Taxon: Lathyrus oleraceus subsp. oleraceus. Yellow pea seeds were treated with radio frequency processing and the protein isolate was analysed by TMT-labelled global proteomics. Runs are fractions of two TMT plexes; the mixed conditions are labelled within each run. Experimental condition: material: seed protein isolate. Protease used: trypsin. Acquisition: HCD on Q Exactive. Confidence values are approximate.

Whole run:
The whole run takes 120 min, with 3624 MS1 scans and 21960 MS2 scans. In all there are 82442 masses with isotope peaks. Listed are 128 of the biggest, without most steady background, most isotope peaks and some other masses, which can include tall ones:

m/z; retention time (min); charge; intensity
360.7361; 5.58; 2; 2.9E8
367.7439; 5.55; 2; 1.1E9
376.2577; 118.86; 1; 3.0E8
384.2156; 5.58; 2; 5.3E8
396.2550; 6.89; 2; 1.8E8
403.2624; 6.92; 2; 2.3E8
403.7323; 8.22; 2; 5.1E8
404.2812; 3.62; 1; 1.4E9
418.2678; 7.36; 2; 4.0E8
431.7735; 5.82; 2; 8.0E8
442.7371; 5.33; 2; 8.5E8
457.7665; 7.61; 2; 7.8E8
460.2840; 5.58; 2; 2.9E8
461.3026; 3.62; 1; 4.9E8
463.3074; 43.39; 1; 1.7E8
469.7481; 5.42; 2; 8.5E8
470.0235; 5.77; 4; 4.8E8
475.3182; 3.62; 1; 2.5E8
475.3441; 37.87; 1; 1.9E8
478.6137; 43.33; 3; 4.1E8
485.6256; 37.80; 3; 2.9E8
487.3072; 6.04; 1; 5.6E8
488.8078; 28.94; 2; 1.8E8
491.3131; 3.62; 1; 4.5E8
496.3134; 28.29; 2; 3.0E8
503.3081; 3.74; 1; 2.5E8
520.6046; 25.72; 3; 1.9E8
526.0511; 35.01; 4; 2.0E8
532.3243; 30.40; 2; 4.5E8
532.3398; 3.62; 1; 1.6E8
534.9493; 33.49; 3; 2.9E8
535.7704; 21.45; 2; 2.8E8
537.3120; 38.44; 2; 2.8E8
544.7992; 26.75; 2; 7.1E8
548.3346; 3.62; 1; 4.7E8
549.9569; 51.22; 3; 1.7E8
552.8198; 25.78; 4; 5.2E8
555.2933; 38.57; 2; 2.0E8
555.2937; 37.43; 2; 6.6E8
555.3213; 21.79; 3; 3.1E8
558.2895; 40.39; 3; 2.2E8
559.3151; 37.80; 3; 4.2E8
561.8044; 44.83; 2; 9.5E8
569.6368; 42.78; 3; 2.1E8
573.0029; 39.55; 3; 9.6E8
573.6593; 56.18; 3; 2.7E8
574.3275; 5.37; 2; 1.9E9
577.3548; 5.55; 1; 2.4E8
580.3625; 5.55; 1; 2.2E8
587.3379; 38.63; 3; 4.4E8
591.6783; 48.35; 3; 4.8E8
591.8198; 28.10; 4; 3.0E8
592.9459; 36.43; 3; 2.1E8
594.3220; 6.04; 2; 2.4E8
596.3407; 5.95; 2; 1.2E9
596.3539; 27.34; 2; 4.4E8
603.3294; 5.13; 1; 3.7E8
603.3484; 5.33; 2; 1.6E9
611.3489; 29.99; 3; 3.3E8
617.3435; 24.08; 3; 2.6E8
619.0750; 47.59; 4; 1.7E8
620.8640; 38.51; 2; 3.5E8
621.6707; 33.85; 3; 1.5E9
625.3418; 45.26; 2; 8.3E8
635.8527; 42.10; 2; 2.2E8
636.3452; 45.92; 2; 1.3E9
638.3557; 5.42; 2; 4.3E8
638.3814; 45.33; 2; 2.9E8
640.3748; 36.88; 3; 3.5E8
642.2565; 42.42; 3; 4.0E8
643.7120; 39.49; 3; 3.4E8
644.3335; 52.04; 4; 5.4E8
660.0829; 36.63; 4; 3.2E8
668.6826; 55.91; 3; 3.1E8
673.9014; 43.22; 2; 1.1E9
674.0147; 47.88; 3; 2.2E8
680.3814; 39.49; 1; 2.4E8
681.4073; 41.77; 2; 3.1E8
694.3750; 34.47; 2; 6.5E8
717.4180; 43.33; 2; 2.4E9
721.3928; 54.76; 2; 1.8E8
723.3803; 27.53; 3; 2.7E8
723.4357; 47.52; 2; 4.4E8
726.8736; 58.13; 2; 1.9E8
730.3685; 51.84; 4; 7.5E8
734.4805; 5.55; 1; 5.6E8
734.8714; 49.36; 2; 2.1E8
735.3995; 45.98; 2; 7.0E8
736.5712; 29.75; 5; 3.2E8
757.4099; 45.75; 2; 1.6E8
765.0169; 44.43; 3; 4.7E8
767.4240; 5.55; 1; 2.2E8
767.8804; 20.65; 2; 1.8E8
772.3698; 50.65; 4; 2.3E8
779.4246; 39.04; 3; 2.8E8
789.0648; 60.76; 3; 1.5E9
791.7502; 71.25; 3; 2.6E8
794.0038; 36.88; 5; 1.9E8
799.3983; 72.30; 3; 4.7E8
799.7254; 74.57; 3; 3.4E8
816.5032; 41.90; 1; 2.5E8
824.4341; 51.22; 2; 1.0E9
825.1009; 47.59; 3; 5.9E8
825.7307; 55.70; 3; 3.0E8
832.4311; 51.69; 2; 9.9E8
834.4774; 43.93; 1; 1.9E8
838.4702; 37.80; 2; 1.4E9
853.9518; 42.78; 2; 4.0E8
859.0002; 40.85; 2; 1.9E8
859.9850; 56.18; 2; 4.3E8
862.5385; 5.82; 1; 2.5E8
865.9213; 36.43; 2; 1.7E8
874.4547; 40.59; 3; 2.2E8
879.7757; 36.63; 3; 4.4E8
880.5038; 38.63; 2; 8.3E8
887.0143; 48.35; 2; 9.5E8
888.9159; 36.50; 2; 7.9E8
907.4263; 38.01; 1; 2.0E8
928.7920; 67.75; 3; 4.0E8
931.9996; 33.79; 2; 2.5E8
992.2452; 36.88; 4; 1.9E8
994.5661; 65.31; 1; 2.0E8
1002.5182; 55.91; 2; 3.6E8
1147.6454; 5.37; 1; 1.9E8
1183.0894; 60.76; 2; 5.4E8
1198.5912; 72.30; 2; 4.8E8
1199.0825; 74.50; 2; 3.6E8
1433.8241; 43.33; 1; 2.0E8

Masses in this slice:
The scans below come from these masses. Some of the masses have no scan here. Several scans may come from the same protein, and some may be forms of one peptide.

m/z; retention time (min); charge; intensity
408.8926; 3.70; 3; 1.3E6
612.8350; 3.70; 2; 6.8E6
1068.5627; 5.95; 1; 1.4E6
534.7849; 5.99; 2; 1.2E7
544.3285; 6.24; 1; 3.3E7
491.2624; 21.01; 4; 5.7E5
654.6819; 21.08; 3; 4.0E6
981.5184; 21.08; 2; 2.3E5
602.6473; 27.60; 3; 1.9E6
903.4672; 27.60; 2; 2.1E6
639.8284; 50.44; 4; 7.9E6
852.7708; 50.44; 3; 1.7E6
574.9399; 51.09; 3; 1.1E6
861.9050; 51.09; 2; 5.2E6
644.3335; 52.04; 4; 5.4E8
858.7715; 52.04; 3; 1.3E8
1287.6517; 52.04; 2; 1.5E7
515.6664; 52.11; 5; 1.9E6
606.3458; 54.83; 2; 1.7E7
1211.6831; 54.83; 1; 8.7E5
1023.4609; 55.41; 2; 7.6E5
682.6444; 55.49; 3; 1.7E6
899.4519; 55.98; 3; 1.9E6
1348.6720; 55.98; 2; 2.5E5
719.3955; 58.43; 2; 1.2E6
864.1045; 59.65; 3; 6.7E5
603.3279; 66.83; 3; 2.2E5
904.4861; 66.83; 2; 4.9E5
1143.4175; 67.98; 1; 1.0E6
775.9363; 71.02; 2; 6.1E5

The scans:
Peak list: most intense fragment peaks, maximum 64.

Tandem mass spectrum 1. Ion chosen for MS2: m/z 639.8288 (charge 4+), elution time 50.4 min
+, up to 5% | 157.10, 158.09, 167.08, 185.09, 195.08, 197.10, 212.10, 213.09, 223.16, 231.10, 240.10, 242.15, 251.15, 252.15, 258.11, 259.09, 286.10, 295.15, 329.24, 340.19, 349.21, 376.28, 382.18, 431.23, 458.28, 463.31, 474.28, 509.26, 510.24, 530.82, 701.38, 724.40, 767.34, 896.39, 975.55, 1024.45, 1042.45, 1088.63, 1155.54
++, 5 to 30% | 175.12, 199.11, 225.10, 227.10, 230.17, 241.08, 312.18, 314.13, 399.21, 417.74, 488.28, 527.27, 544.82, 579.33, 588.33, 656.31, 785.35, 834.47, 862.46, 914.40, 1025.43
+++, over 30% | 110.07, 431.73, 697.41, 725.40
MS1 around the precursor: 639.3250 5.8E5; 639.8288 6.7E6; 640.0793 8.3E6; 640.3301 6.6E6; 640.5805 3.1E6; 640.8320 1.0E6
Shortlist: {"(+229.16)-VED(-18.01)GLHIISPELQEEEQSHR": "85%"}
From: Cupin type-1 domain-containing protein (KIW84_061704, A0A9D4W4Y0)
Ions assigned: 175.12 -> y1 | 312.18 -> y2 | 399.21 -> y3 | 527.27 -> y4 | 656.31 -> y5 | 785.35 -> y6 | 914.40 -> y7 | 1042.45 -> y8 | 1155.54 -> y9 | 329.24 -> b1 | 458.28 -> b2 | 725.40 -> b5 | 862.46 -> b6 | 431.73 -> b6^2 | 975.55 -> b7 | 488.28 -> b7^2 | 1088.63 -> b8 | 544.82 -> b8^2 | 588.33 -> b9^2 | 701.38 -> b11^2 | 158.09 -> y1-17 | 295.15 -> y2-17 | 382.18 -> y3-17 | 509.26 -> y4-18 | 510.24 -> y4-17 | 767.34 -> y6-18 | 896.39 -> y7-18 | 1024.45 -> y8-18 | 1025.43 -> y8-17 | 579.33 -> b9-18^2 | 697.41 -> a5 | 834.47 -> a6 | 157.10 -> internal SP-28 | 167.08 -> internal SP-18 | 185.09 -> internal SP | 197.10 -> internal SH-28 | 199.11 -> internal PE-28 | 223.16 -> internal LH-28 | 225.10 -> internal SH | 227.10 -> internal PE | 231.10 -> internal EE-28 | 240.10 -> internal QE-18 | 241.08 -> internal EE-18 | 242.15 -> internal LQ | 251.15 -> internal LH | 258.11 -> internal QE | 259.09 -> internal EE | 314.13 -> internal SPE | 340.19 -> internal PEL | 110.07 -> immonium H | 230.17 -> tag ion

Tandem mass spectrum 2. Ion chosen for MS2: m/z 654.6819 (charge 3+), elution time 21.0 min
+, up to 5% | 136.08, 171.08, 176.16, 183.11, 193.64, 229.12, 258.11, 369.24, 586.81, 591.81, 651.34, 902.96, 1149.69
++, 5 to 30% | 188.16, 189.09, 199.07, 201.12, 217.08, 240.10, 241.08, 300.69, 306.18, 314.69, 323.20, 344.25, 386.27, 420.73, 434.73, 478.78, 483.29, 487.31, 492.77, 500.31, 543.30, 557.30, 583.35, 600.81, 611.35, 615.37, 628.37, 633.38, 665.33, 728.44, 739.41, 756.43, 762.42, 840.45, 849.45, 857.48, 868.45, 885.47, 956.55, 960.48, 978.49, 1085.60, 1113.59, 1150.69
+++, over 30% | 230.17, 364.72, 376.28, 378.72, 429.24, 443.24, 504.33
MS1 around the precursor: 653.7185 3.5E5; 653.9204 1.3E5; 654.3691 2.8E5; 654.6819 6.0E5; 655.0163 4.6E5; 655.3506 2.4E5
Shortlist: {"(+229.16)-RGGQQEVESEEQK(+229.16)": "99%"}
From: Cupin type-1 domain-containing protein (KIW84_061704, A0A9D4W4Y0)
Ions assigned: 376.28 -> y1 | 504.33 -> y2 | 633.38 -> y3 | 762.42 -> y4 | 849.45 -> y5 | 978.49 -> y6 | 386.27 -> b1 | 193.64 -> b1^2 | 500.31 -> b3 | 628.37 -> b4 | 314.69 -> b4^2 | 756.43 -> b5 | 378.72 -> b5^2 | 885.47 -> b6 | 443.24 -> b6^2 | 492.77 -> b7^2 | 1113.59 -> b8 | 557.30 -> b8^2 | 600.81 -> b9^2 | 665.33 -> b10^2 | 487.31 -> y2-17 | 615.37 -> y3-18 | 960.48 -> y6-18 | 483.29 -> b3-17 | 611.35 -> b4-17 | 306.18 -> b4-17^2 | 739.41 -> b5-17 | 868.45 -> b6-17 | 434.73 -> b6-17^2 | 591.81 -> b9-18^2 | 728.44 -> a5 | 857.48 -> a6 | 1085.60 -> a8 | 189.09 -> internal ES-28 | 199.07 -> internal ES-18 | 201.12 -> internal EV-28 | 217.08 -> internal ES | 229.12 -> internal EV | 240.10 -> internal QE-18 | 258.11 -> internal QE | 230.17 -> tag ion

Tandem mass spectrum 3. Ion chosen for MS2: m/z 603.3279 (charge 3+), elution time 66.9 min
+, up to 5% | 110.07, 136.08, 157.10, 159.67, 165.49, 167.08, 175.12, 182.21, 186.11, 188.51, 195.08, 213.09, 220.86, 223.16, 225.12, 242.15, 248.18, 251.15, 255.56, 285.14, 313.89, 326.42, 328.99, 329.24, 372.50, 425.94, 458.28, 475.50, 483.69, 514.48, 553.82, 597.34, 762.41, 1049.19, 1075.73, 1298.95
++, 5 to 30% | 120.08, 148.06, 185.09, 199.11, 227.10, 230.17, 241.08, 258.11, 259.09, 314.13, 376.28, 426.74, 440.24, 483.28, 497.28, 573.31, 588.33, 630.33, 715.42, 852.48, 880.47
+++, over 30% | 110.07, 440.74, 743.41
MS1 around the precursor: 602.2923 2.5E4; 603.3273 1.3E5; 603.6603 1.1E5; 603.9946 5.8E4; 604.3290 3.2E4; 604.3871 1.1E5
Shortlist: {"(+229.16)-VEDGLHIISPELQE": "99%"}
From: Cupin type-1 domain-containing protein (KIW84_061704, A0A9D4W4Y0)
Ions assigned: 148.06 -> y1 | 329.24 -> b1 | 458.28 -> b2 | 573.31 -> b3 | 630.33 -> b4 | 743.41 -> b5 | 880.47 -> b6 | 440.74 -> b6^2 | 497.28 -> b7^2 | 553.82 -> b8^2 | 597.34 -> b9^2 | 258.11 -> y2-18 | 259.09 -> y2-17 | 588.33 -> b9-18^2 | 715.42 -> a5 | 852.48 -> a6 | 157.10 -> internal SP-28 | 167.08 -> internal SP-18 | 185.09 -> internal SP | 199.11 -> internal PE-28 | 223.16 -> internal LH-28 | 227.10 -> internal PE | 242.15 -> internal LQ | 251.15 -> internal LH | 314.13 -> internal SPE | 110.07 -> immonium H | 230.17 -> tag ion

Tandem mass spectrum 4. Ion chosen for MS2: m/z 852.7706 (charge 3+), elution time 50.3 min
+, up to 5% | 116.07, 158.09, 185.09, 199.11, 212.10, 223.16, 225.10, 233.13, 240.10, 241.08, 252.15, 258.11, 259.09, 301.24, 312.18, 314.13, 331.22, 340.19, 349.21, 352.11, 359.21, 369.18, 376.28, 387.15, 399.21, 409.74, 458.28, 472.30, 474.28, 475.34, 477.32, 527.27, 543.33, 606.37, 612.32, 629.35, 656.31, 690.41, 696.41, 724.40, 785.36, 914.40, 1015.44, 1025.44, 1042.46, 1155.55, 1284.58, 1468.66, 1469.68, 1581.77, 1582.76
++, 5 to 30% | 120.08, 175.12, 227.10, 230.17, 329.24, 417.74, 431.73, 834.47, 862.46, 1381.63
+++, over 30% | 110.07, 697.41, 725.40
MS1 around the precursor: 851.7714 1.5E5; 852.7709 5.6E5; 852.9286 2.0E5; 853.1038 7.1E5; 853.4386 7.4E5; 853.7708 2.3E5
The same neutral mass as scan 1, in a different charge state and at about the same time. Shared peaks include scan 1's y2, y3, y4, y5, y6, y7, y8 and y9.
Shortlist: {"(+229.16)-VED(-18.01)GLHIISPELQEEEQSHR": "85%"}
From: Cupin type-1 domain-containing protein (KIW84_061704, A0A9D4W4Y0)
Ions assigned: 175.12 -> y1 | 312.18 -> y2 | 399.21 -> y3 | 527.27 -> y4 | 656.31 -> y5 | 785.36 -> y6 | 914.40 -> y7 | 1042.46 -> y8 | 1155.55 -> y9 | 1284.58 -> y10 | 1381.63 -> y11 | 1468.66 -> y12 | 1581.77 -> y13 | 329.24 -> b1 | 458.28 -> b2 | 612.32 -> b4 | 725.40 -> b5 | 862.46 -> b6 | 431.73 -> b6^2 | 158.09 -> y1-17 | 1025.44 -> y8-17 | 301.24 -> a1 | 697.41 -> a5 | 834.47 -> a6 | 185.09 -> internal SP | 199.11 -> internal PE-28 | 225.10 -> internal SH | 227.10 -> internal PE | 240.10 -> internal QE-18 | 241.08 -> internal EE-18 | 258.11 -> internal QE | 259.09 -> internal EE | 314.13 -> internal SPE | 340.19 -> internal PEL | 387.15 -> internal QEE | 110.07 -> immonium H | 230.17 -> tag ion

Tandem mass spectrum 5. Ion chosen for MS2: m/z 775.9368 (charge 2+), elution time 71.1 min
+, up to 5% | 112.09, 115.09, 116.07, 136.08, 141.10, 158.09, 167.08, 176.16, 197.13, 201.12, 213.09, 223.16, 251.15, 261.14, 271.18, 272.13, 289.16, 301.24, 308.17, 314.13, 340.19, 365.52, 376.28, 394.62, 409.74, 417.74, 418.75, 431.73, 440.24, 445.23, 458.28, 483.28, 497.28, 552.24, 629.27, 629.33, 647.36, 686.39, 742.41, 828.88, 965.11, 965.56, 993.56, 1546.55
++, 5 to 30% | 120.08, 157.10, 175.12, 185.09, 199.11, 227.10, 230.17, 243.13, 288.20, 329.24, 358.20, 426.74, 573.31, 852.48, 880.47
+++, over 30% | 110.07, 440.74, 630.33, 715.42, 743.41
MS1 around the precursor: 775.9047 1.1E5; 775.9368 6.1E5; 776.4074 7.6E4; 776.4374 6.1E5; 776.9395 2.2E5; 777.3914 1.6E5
Against scan 3, the neutral mass is about 257.10 Da lighter. The peaks in common include that scan's b1, b2, b3, b4, b5, b6, b6^2 and b7^2.
Shortlist: {"(+229.16)-VEDGLHIISPEL": "99%"}
From: Cupin type-1 domain-containing protein (KIW84_061704, A0A9D4W4Y0)
Ions assigned: 261.14 -> y2 | 358.20 -> y3 | 445.23 -> y4 | 329.24 -> b1 | 458.28 -> b2 | 573.31 -> b3 | 630.33 -> b4 | 743.41 -> b5 | 880.47 -> b6 | 440.74 -> b6^2 | 993.56 -> b7 | 497.28 -> b7^2 | 243.13 -> y2-18 | 340.19 -> y3-18 | 431.73 -> b6-18^2 | 301.24 -> a1 | 715.42 -> a5 | 852.48 -> a6 | 965.56 -> a7 | 157.10 -> internal SP-28 | 167.08 -> internal SP-18 | 185.09 -> internal SP | 199.11 -> internal PE-28 | 201.12 -> internal IS | 223.16 -> internal LH-28 | 227.10 -> internal PE | 251.15 -> internal LH | 308.17 -> internal GLH | 314.13 -> internal SPE | 110.07 -> immonium H | 230.17 -> tag ion

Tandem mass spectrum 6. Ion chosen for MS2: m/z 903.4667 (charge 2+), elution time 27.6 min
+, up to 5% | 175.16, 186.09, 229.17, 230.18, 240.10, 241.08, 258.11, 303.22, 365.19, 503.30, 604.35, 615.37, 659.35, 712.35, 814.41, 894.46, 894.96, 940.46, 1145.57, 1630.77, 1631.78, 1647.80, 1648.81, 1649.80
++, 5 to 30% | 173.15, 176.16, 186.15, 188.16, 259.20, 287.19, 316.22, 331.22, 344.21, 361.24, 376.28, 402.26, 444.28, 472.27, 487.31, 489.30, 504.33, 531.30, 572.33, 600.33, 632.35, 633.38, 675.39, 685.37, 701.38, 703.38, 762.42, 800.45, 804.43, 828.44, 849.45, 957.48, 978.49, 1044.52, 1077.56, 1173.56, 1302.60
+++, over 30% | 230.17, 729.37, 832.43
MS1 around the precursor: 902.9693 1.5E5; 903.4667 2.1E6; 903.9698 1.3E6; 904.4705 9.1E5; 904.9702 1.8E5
Compared with scan 2, this peptide measures about 156.11 Da lighter. Recurring here: scan 2's y1, y2, y3, y4, y5 and y6. Moved by the same mass: scan 2's b3 to 344.21 (b2 here), b4 to 472.27 (b3 here), b5 to 600.33 (b4 here), b6 to 729.37 (b5 here), b8 to 957.48 (b7 here).
Shortlist: {"(+229.16)-GGQQEVESEEQK(+229.16)": "99%"}
From: Cupin type-1 domain-containing protein (KIW84_061704, A0A9D4W4Y0)
Ions assigned: 376.28 -> y1 | 504.33 -> y2 | 633.38 -> y3 | 762.42 -> y4 | 849.45 -> y5 | 978.49 -> y6 | 1077.56 -> y7 | 287.19 -> b1 | 344.21 -> b2 | 472.27 -> b3 | 600.33 -> b4 | 729.37 -> b5 | 828.44 -> b6 | 957.48 -> b7 | 1044.52 -> b8 | 1173.56 -> b9 | 1302.60 -> b10 | 487.31 -> y2-17 | 615.37 -> y3-18 | 832.43 -> y5-17 | 712.35 -> b5-17 | 940.46 -> b7-17 | 259.20 -> a1 | 316.22 -> a2 | 444.28 -> a3 | 572.33 -> a4 | 701.38 -> a5 | 800.45 -> a6 | 1145.57 -> a9 | 894.46 -> prec-18^2 | 894.96 -> prec-17^2 | 186.09 -> internal GQ | 240.10 -> internal QE-18 | 258.11 -> internal QE | 230.17 -> tag ion

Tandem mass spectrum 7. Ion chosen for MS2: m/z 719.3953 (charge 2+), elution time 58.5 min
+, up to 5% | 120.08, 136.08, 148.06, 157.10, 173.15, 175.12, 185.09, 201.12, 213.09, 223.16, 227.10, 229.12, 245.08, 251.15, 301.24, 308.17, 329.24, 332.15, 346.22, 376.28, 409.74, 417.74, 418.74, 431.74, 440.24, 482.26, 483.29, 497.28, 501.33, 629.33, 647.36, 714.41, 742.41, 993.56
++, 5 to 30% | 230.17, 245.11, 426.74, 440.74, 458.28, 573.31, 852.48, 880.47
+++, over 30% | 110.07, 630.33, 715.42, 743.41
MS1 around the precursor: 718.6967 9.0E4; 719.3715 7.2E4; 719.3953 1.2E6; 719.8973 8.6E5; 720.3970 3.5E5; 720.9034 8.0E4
Relative to scan 5, the neutral mass is about 113.08 Da lighter. The peaks in common include scan 5's b2, b3, b4, b5, b6, b6^2, b7 and b7^2. Shifted by that mass: scan 5's y2 to 148.06 (y1 here), y3 to 245.11 (y2 here), y4 to 332.15 (y3 here).
Shortlist: {"(+229.16)-VEDGLHIISPE": "99%"}
From: Cupin type-1 domain-containing protein (KIW84_061704, A0A9D4W4Y0)
Ions assigned: 148.06 -> y1 | 245.11 -> y2 | 332.15 -> y3 | 329.24 -> b1 | 458.28 -> b2 | 573.31 -> b3 | 630.33 -> b4 | 743.41 -> b5 | 880.47 -> b6 | 440.74 -> b6^2 | 993.56 -> b7 | 497.28 -> b7^2 | 227.10 -> y2-18 | 431.74 -> b6-18^2 | 301.24 -> a1 | 715.42 -> a5 | 852.48 -> a6 | 157.10 -> internal SP-28 | 185.09 -> internal SP | 201.12 -> internal IS | 223.16 -> internal LH-28 | 245.08 -> internal ED | 251.15 -> internal LH | 308.17 -> internal GLH | 110.07 -> immonium H | 230.17 -> tag ion

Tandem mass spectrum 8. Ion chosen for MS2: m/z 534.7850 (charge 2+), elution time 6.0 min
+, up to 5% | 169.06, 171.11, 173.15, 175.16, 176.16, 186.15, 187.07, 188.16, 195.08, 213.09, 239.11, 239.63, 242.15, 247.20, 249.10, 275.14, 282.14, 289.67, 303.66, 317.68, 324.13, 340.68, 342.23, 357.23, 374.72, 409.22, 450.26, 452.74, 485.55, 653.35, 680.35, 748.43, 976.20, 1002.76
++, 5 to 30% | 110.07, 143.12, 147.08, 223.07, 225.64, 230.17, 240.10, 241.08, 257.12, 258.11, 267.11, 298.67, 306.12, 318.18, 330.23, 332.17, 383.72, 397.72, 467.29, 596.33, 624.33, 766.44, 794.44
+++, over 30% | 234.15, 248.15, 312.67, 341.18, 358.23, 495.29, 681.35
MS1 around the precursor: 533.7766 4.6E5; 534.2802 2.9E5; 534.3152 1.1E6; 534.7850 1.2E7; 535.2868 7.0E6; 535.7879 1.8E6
Shortlist: {"(+229.16)-QHEGLQQ": "98%"}
From: Cupin type-1 domain-containing protein (KIW84_061704, A0A9D4W4Y0)
Ions assigned: 147.08 -> y1 | 275.14 -> y2 | 358.23 -> b1 | 495.29 -> b2 | 624.33 -> b3 | 681.35 -> b4 | 341.18 -> b4^2 | 794.44 -> b5 | 397.72 -> b5^2 | 257.12 -> y2-18 | 258.11 -> y2-17 | 332.17 -> b4-18^2 | 452.74 -> b6-18^2 | 330.23 -> a1 | 467.29 -> a2 | 596.33 -> a3 | 653.35 -> a4 | 766.44 -> a5 | 143.12 -> internal GL-28 | 169.06 -> internal EG-18 | 171.11 -> internal GL | 187.07 -> internal EG | 239.11 -> internal HE-28 | 242.15 -> internal LQ | 249.10 -> internal HE-18 | 267.11 -> internal HE | 306.12 -> internal HEG-18 | 324.13 -> internal HEG | 110.07 -> immonium H | 230.17 -> tag ion

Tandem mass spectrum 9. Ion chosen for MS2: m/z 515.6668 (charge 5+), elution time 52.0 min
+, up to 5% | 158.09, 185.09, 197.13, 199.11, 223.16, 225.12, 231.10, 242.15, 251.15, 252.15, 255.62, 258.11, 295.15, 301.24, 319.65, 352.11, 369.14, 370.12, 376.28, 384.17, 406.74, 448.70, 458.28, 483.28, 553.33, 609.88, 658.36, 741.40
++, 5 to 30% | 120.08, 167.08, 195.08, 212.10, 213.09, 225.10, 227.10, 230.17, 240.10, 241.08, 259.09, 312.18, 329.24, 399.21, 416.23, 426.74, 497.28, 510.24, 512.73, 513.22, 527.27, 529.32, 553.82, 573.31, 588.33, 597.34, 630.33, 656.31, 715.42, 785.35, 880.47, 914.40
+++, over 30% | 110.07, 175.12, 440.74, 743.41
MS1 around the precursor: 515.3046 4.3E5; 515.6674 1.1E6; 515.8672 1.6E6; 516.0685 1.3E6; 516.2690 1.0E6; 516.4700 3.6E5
Relative to scan 4, this peptide measures about 18.01 Da heavier. The peaks in common include that scan's b2, y1, y2, y3, y4, y5, y6 and y7. Moved by the same mass, divided by the ion's charge: that scan's b4 to 630.33, b5 to 743.41, b6 to 880.47, b6^2 to 440.74.
Shortlist: {"(+229.16)-VEDGLHIISPELQEEEQSHR": "99%"}
From: Cupin type-1 domain-containing protein (KIW84_061704, A0A9D4W4Y0)
Ions assigned: 175.12 -> y1 | 312.18 -> y2 | 399.21 -> y3 | 527.27 -> y4 | 656.31 -> y5 | 785.35 -> y6 | 914.40 -> y7 | 329.24 -> b1 | 458.28 -> b2 | 573.31 -> b3 | 630.33 -> b4 | 743.41 -> b5 | 880.47 -> b6 | 440.74 -> b6^2 | 497.28 -> b7^2 | 553.82 -> b8^2 | 597.34 -> b9^2 | 158.09 -> y1-17 | 295.15 -> y2-17 | 510.24 -> y4-17 | 255.62 -> y4-17^2 | 319.65 -> y5-18^2 | 384.17 -> y6-18^2 | 448.70 -> y7-18^2 | 512.73 -> y8-18^2 | 513.22 -> y8-17^2 | 588.33 -> b9-18^2 | 301.24 -> a1 | 715.42 -> a5 | 167.08 -> internal SP-18 | 185.09 -> internal SP | 199.11 -> internal PE-28 | 223.16 -> internal LH-28 | 225.10 -> internal SH | 227.10 -> internal PE | 231.10 -> internal EE-28 | 240.10 -> internal QE-18 | 241.08 -> internal EE-18 | 242.15 -> internal LQ | 251.15 -> internal LH | 258.11 -> internal QE | 259.09 -> internal EE | 110.07 -> immonium H | 230.17 -> tag ion

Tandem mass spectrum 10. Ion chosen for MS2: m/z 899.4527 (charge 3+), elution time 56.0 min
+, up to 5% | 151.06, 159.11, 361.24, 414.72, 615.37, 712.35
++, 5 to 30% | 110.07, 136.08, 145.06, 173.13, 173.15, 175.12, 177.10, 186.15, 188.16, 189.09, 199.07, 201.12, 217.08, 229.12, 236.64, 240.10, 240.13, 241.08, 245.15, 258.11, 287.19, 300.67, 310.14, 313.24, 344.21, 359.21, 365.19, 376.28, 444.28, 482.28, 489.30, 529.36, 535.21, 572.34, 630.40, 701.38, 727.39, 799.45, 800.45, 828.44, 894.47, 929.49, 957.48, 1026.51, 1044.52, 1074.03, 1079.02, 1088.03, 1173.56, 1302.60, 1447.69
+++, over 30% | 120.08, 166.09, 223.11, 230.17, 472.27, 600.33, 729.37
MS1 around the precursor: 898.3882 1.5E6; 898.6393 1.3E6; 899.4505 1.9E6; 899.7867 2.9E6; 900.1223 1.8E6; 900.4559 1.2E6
Compared with scan 6, this peptide measures about 890.42 Da heavier. Recurring here: that scan's b3, b4, b5, b6, b7, b8, b9 and b10.
Shortlist: {"(+229.16)-GGQQEVESEEQK(+229.16)EGNSVLSGF": "99%"}
From: Cupin type-1 domain-containing protein (KIW84_061704, A0A9D4W4Y0)
Ions assigned: 166.09 -> y1 | 223.11 -> y2 | 310.14 -> y3 | 287.19 -> b1 | 344.21 -> b2 | 472.27 -> b3 | 600.33 -> b4 | 729.37 -> b5 | 828.44 -> b6 | 957.48 -> b7 | 1044.52 -> b8 | 1173.56 -> b9 | 1302.60 -> b10 | 894.47 -> b12^2 | 1088.03 -> b16^2 | 712.35 -> b5-17 | 1026.51 -> b8-18 | 1079.02 -> b16-18^2 | 444.28 -> a3 | 572.34 -> a4 | 701.38 -> a5 | 800.45 -> a6 | 929.49 -> a7 | 145.06 -> internal SG | 173.13 -> internal LS-28 | 189.09 -> internal ES-28 | 199.07 -> internal ES-18 | 201.12 -> internal LS | 217.08 -> internal ES | 229.12 -> internal EV | 240.10 -> internal QE-18 | 258.11 -> internal QE | 615.37 -> internal EQK(+229.16) | 120.08 -> immonium F | 230.17 -> tag ion

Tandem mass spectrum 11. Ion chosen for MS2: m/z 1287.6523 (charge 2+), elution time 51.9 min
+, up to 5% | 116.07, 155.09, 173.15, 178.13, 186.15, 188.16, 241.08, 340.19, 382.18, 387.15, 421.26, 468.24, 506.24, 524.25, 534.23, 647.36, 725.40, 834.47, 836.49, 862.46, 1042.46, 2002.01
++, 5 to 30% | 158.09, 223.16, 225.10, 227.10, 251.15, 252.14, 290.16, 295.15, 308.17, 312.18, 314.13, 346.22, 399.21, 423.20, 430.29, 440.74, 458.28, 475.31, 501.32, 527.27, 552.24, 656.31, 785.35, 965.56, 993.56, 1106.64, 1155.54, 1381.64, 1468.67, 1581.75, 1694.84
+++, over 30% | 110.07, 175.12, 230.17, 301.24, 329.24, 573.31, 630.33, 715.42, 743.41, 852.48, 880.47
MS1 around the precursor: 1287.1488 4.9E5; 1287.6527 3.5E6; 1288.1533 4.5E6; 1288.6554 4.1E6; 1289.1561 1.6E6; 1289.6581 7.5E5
Same neutral mass as scan 9, in a different charge state and at about the same time. Recurring here: that scan's b5, b6, y1, y2, y3, y4, y5 and y6.
Shortlist: {"(+229.16)-VEDGLHIISPELQEEEQSHR": "99%"}
From: Cupin type-1 domain-containing protein (KIW84_061704, A0A9D4W4Y0)
Ions assigned: 175.12 -> y1 | 312.18 -> y2 | 399.21 -> y3 | 527.27 -> y4 | 656.31 -> y5 | 785.35 -> y6 | 1042.46 -> y8 | 1155.54 -> y9 | 1381.64 -> y11 | 1468.67 -> y12 | 1581.75 -> y13 | 1694.84 -> y14 | 2002.01 -> y17 | 329.24 -> b1 | 458.28 -> b2 | 573.31 -> b3 | 630.33 -> b4 | 743.41 -> b5 | 880.47 -> b6 | 993.56 -> b7 | 1106.64 -> b8 | 158.09 -> y1-17 | 295.15 -> y2-17 | 382.18 -> y3-17 | 725.40 -> b5-18 | 862.46 -> b6-18 | 301.24 -> a1 | 430.29 -> a2 | 715.42 -> a5 | 852.48 -> a6 | 965.56 -> a7 | 223.16 -> internal LH-28 | 225.10 -> internal SH | 227.10 -> internal PE | 251.15 -> internal LH | 308.17 -> internal GLH | 314.13 -> internal SPE | 340.19 -> internal PEL | 387.15 -> internal QEE | 421.26 -> internal GLHI | 423.20 -> internal DGLH | 468.24 -> internal PELQ | 110.07 -> immonium H | 230.17 -> tag ion

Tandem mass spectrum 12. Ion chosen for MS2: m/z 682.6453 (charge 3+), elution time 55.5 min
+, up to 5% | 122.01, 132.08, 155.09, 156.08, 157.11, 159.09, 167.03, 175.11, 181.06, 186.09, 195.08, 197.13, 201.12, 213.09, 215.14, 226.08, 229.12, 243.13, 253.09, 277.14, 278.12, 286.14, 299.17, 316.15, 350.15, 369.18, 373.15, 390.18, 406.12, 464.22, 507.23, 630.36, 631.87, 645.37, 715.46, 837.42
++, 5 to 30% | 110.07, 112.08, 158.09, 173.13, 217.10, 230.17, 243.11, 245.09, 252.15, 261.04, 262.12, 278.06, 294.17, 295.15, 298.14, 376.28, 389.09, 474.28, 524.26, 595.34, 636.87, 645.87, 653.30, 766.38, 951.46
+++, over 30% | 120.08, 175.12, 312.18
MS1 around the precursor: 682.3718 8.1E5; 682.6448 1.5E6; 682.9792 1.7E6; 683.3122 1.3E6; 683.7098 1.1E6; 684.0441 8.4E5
Shortlist: {"FNQC[+45.9877]QLDSINALEPDHR": "90%"}
From: Cupin type-1 domain-containing protein (KIW84_061704, A0A9D4W4Y0)
Ions assigned: 175.12 -> y1 | 312.18 -> y2 | 524.26 -> y4 | 653.30 -> y5 | 766.38 -> y6 | 837.42 -> y7 | 951.46 -> y8 | 262.12 -> b2 | 390.18 -> b3 | 157.11 -> y1-18 | 158.09 -> y1-17 | 294.17 -> y2-18 | 295.15 -> y2-17 | 507.23 -> y4-17 | 245.09 -> b2-17 | 373.15 -> b3-17 | 173.13 -> internal SI-28 | 186.09 -> internal NA | 201.12 -> internal SI | 213.09 -> internal PD | 215.14 -> internal LE-28 | 229.12 -> internal LD | 243.11 -> internal NQ | 243.13 -> internal LE | 253.09 -> internal DH | 278.06 -> internal QC[+45.9877] | 298.14 -> internal LDS-18 | 299.17 -> internal INA | 316.15 -> internal LDS | 350.15 -> internal PDH | 406.12 -> internal QC[+45.9877]Q | 110.07 -> immonium H | 120.08 -> immonium F

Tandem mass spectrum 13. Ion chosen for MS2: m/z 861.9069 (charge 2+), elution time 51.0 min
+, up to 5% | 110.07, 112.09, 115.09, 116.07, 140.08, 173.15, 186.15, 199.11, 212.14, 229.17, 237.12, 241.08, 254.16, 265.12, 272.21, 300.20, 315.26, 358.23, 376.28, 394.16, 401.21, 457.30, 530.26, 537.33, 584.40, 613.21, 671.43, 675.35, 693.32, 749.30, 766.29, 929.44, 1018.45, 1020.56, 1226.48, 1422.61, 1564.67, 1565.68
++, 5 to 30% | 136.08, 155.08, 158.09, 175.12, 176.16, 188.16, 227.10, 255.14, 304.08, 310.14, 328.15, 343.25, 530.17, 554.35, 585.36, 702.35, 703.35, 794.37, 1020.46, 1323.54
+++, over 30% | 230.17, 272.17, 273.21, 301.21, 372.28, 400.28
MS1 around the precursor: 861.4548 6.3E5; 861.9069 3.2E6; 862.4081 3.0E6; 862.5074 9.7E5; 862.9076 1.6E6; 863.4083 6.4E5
Shortlist: {"[+229.1629]-AVPGC[+45.9877]PETYEEPR": "90%"}
From: Cupin type-1 domain-containing protein (KIW84_061704, A0A9D4W4Y0)
Ions assigned: 175.12 -> y1 | 272.17 -> y2 | 401.21 -> y3 | 530.26 -> y4 | 693.32 -> y5 | 794.37 -> y6 | 1020.46 -> y8 | 1226.48 -> y10 | 1323.54 -> y11 | 1422.61 -> y12 | 301.21 -> b1 | 400.28 -> b2 | 554.35 -> b4 | 703.35 -> b5 | 929.44 -> b7 | 158.09 -> y1-17 | 254.16 -> y2-18 | 255.14 -> y2-17 | 273.21 -> a1 | 372.28 -> a2 | 675.35 -> a5 | 155.08 -> internal PG | 199.11 -> internal PE-28 | 227.10 -> internal PE | 237.12 -> internal TY-28 | 265.12 -> internal TY | 304.08 -> internal PGC[+45.9877] | 310.14 -> internal PET-18 | 328.15 -> internal PET | 394.16 -> internal ETY | 530.17 -> internal PGC[+45.9877]PE | 749.30 -> internal PETYEE | 112.09 -> immonium R-17 | 136.08 -> immonium Y | 230.17 -> tag ion

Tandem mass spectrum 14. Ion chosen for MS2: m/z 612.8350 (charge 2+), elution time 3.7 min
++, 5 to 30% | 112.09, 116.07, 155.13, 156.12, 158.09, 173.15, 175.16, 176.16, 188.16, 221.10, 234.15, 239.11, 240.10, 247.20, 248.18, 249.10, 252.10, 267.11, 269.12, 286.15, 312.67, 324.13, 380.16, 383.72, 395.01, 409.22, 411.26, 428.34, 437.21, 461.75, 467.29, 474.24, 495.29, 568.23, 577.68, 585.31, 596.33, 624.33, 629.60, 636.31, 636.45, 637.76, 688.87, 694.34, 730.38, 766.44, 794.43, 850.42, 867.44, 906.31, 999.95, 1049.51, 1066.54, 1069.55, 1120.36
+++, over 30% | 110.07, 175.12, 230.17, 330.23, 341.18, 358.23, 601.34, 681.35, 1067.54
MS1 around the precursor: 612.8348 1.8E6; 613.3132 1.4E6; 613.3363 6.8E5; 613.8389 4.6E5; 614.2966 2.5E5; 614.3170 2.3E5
Relative to scan 8, this peptide measures about 156.10 Da heavier. Shared peaks include scan 8's b1, b2, b3, b4, b4^2 and b5.
Shortlist: {"(+229.16)-QHEGLQQR": "99%"}
From: Cupin type-1 domain-containing protein (KIW84_061704, A0A9D4W4Y0)
Ions assigned: 175.12 -> y1 | 601.34 -> y5 | 730.38 -> y6 | 867.44 -> y7 | 358.23 -> b1 | 495.29 -> b2 | 624.33 -> b3 | 681.35 -> b4 | 341.18 -> b4^2 | 794.43 -> b5 | 461.75 -> b6^2 | 158.09 -> y1-17 | 286.15 -> y2-17 | 850.42 -> y7-17 | 330.23 -> a1 | 467.29 -> a2 | 596.33 -> a3 | 766.44 -> a5 | 239.11 -> internal HE-28 | 249.10 -> internal HE-18 | 267.11 -> internal HE | 324.13 -> internal HEG | 437.21 -> internal HEGL | 110.07 -> immonium H | 112.09 -> immonium R-17 | 230.17 -> tag ion

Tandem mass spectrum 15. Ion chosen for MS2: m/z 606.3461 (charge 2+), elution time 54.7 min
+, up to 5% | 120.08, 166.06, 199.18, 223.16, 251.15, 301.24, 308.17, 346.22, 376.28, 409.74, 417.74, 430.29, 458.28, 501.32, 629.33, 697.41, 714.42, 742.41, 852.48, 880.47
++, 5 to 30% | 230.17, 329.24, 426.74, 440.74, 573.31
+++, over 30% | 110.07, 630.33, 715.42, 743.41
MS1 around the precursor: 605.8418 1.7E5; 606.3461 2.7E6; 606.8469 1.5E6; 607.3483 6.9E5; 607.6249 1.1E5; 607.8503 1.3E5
Against scan 7, this peptide measures about 226.10 Da lighter. The peaks in common include scan 7's b1, b2, b3, b4, b5, b6 and b6^2.
Shortlist: {"(+229.16)-VEDGLHIIS": "98%"}
From: Cupin type-1 domain-containing protein (KIW84_061704, A0A9D4W4Y0)
Ions assigned: 329.24 -> b1 | 458.28 -> b2 | 573.31 -> b3 | 630.33 -> b4 | 743.41 -> b5 | 880.47 -> b6 | 440.74 -> b6^2 | 301.24 -> a1 | 430.29 -> a2 | 715.42 -> a5 | 852.48 -> a6 | 223.16 -> internal LH-28 | 251.15 -> internal LH | 308.17 -> internal GLH | 110.07 -> immonium H | 230.17 -> tag ion

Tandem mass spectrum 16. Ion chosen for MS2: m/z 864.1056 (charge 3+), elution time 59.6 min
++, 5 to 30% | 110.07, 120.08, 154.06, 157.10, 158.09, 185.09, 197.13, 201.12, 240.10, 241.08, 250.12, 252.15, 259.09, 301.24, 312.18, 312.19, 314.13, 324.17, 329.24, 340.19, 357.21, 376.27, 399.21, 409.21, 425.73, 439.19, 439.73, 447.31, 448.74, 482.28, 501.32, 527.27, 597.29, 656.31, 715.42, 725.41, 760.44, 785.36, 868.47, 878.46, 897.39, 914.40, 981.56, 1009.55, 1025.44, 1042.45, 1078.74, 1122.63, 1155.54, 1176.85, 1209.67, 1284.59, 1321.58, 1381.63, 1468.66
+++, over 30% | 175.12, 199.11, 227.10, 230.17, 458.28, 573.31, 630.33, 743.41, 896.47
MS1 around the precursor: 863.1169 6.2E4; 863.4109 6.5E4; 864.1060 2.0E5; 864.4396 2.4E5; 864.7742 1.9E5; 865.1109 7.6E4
Against scan 9, the neutral mass is about 16.00 Da heavier. Shared peaks include scan 9's b5, y1, y2, y3, y4, y5, y6 and y7. Shifted by that mass, divided by the ion's charge: scan 9's b6 to 896.47, b6^2 to 448.74.
Shortlist: {"(+229.16)-VEDGLH(+15.99)IISPELQEEEQSHR": "90%"}
From: Cupin type-1 domain-containing protein (KIW84_061704, A0A9D4W4Y0)
Ions assigned: 175.12 -> y1 | 312.18 -> y2 | 399.21 -> y3 | 527.27 -> y4 | 656.31 -> y5 | 785.36 -> y6 | 914.40 -> y7 | 1042.45 -> y8 | 1155.54 -> y9 | 1284.59 -> y10 | 1381.63 -> y11 | 1468.66 -> y12 | 329.24 -> b1 | 458.28 -> b2 | 573.31 -> b3 | 630.33 -> b4 | 743.41 -> b5 | 896.47 -> b6 | 448.74 -> b6^2 | 1009.55 -> b7 | 1122.63 -> b8 | 1209.67 -> b9 | 158.09 -> y1-17 | 1025.44 -> y8-17 | 725.41 -> b5-18 | 878.46 -> b6-18 | 439.73 -> b6-18^2 | 301.24 -> a1 | 715.42 -> a5 | 868.47 -> a6 | 981.56 -> a7 | 157.10 -> internal SP-28 | 185.09 -> internal SP | 199.11 -> internal PE-28 | 201.12 -> internal IS | 227.10 -> internal PE | 241.08 -> internal EE-18 | 259.09 -> internal EE | 314.13 -> internal SPE | 324.17 -> internal GLH(+15.99) | 340.19 -> internal PEL | 439.19 -> internal DGLH(+15.99) | 597.29 -> internal PELQE | 110.07 -> immonium H | 230.17 -> tag ion

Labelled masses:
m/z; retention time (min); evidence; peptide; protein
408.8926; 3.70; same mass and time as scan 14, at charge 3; (+229.16)-QHEGLQQR; Cupin type-1 domain-containing protein (A0A9D4W4Y0)
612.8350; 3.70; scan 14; (+229.16)-QHEGLQQR; Cupin type-1 domain-containing protein (A0A9D4W4Y0)
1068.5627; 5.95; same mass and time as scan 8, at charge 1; (+229.16)-QHEGLQQ; Cupin type-1 domain-containing protein (A0A9D4W4Y0)
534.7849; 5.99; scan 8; (+229.16)-QHEGLQQ; Cupin type-1 domain-containing protein (A0A9D4W4Y0)
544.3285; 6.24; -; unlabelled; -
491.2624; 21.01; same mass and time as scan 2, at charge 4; (+229.16)-RGGQQEVESEEQK(+229.16); Cupin type-1 domain-containing protein (A0A9D4W4Y0)
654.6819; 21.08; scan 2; (+229.16)-RGGQQEVESEEQK(+229.16); Cupin type-1 domain-containing protein (A0A9D4W4Y0)
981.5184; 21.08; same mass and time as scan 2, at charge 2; (+229.16)-RGGQQEVESEEQK(+229.16); Cupin type-1 domain-containing protein (A0A9D4W4Y0)
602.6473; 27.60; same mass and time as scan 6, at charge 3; (+229.16)-GGQQEVESEEQK(+229.16); Cupin type-1 domain-containing protein (A0A9D4W4Y0)
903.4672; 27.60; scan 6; (+229.16)-GGQQEVESEEQK(+229.16); Cupin type-1 domain-containing protein (A0A9D4W4Y0)
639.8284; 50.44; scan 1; (+229.16)-VED(-18.01)GLHIISPELQEEEQSHR; Cupin type-1 domain-containing protein (A0A9D4W4Y0)
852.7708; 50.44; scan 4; (+229.16)-VED(-18.01)GLHIISPELQEEEQSHR; Cupin type-1 domain-containing protein (A0A9D4W4Y0)
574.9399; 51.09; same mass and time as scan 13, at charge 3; [+229.1629]-AVPGC[+45.9877]PETYEEPR; Cupin type-1 domain-containing protein (A0A9D4W4Y0)
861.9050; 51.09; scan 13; [+229.1629]-AVPGC[+45.9877]PETYEEPR; Cupin type-1 domain-containing protein (A0A9D4W4Y0)
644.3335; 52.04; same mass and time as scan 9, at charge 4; (+229.16)-VEDGLHIISPELQEEEQSHR; Cupin type-1 domain-containing protein (A0A9D4W4Y0)
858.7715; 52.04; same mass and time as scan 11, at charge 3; (+229.16)-VEDGLHIISPELQEEEQSHR; Cupin type-1 domain-containing protein (A0A9D4W4Y0)
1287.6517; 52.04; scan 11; (+229.16)-VEDGLHIISPELQEEEQSHR; Cupin type-1 domain-containing protein (A0A9D4W4Y0)
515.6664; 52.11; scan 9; (+229.16)-VEDGLHIISPELQEEEQSHR; Cupin type-1 domain-containing protein (A0A9D4W4Y0)
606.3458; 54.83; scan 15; (+229.16)-VEDGLHIIS; Cupin type-1 domain-containing protein (A0A9D4W4Y0)
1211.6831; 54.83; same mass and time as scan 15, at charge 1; (+229.16)-VEDGLHIIS; Cupin type-1 domain-containing protein (A0A9D4W4Y0)
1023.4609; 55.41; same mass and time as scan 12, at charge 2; FNQC[+45.9877]QLDSINALEPDHR; Cupin type-1 domain-containing protein (A0A9D4W4Y0)
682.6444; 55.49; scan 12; FNQC[+45.9877]QLDSINALEPDHR; Cupin type-1 domain-containing protein (A0A9D4W4Y0)
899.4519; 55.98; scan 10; (+229.16)-GGQQEVESEEQK(+229.16)EGNSVLSGF; Cupin type-1 domain-containing protein (A0A9D4W4Y0)
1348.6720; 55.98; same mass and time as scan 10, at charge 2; (+229.16)-GGQQEVESEEQK(+229.16)EGNSVLSGF; Cupin type-1 domain-containing protein (A0A9D4W4Y0)
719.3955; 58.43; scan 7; (+229.16)-VEDGLHIISPE; Cupin type-1 domain-containing protein (A0A9D4W4Y0)
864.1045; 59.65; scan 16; (+229.16)-VEDGLH(+15.99)IISPELQEEEQSHR; Cupin type-1 domain-containing protein (A0A9D4W4Y0)
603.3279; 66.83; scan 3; (+229.16)-VEDGLHIISPELQE; Cupin type-1 domain-containing protein (A0A9D4W4Y0)
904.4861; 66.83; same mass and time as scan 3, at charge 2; (+229.16)-VEDGLHIISPELQE; Cupin type-1 domain-containing protein (A0A9D4W4Y0)
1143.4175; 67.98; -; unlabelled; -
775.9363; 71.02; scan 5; (+229.16)-VEDGLHIISPEL; Cupin type-1 domain-containing protein (A0A9D4W4Y0)

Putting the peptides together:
- Scans 1, 2, 3, 4, 5, 6, 7, 8, 9, 10, 11, 12, 13, 14, 15 and 16: 12 peptides of Cupin type-1 domain-containing protein (KIW84_061704, A0A9D4W4Y0). These scans cover residues 35-51, 110-122, 204-211, 219-240 and 272-291 of its 572 residues.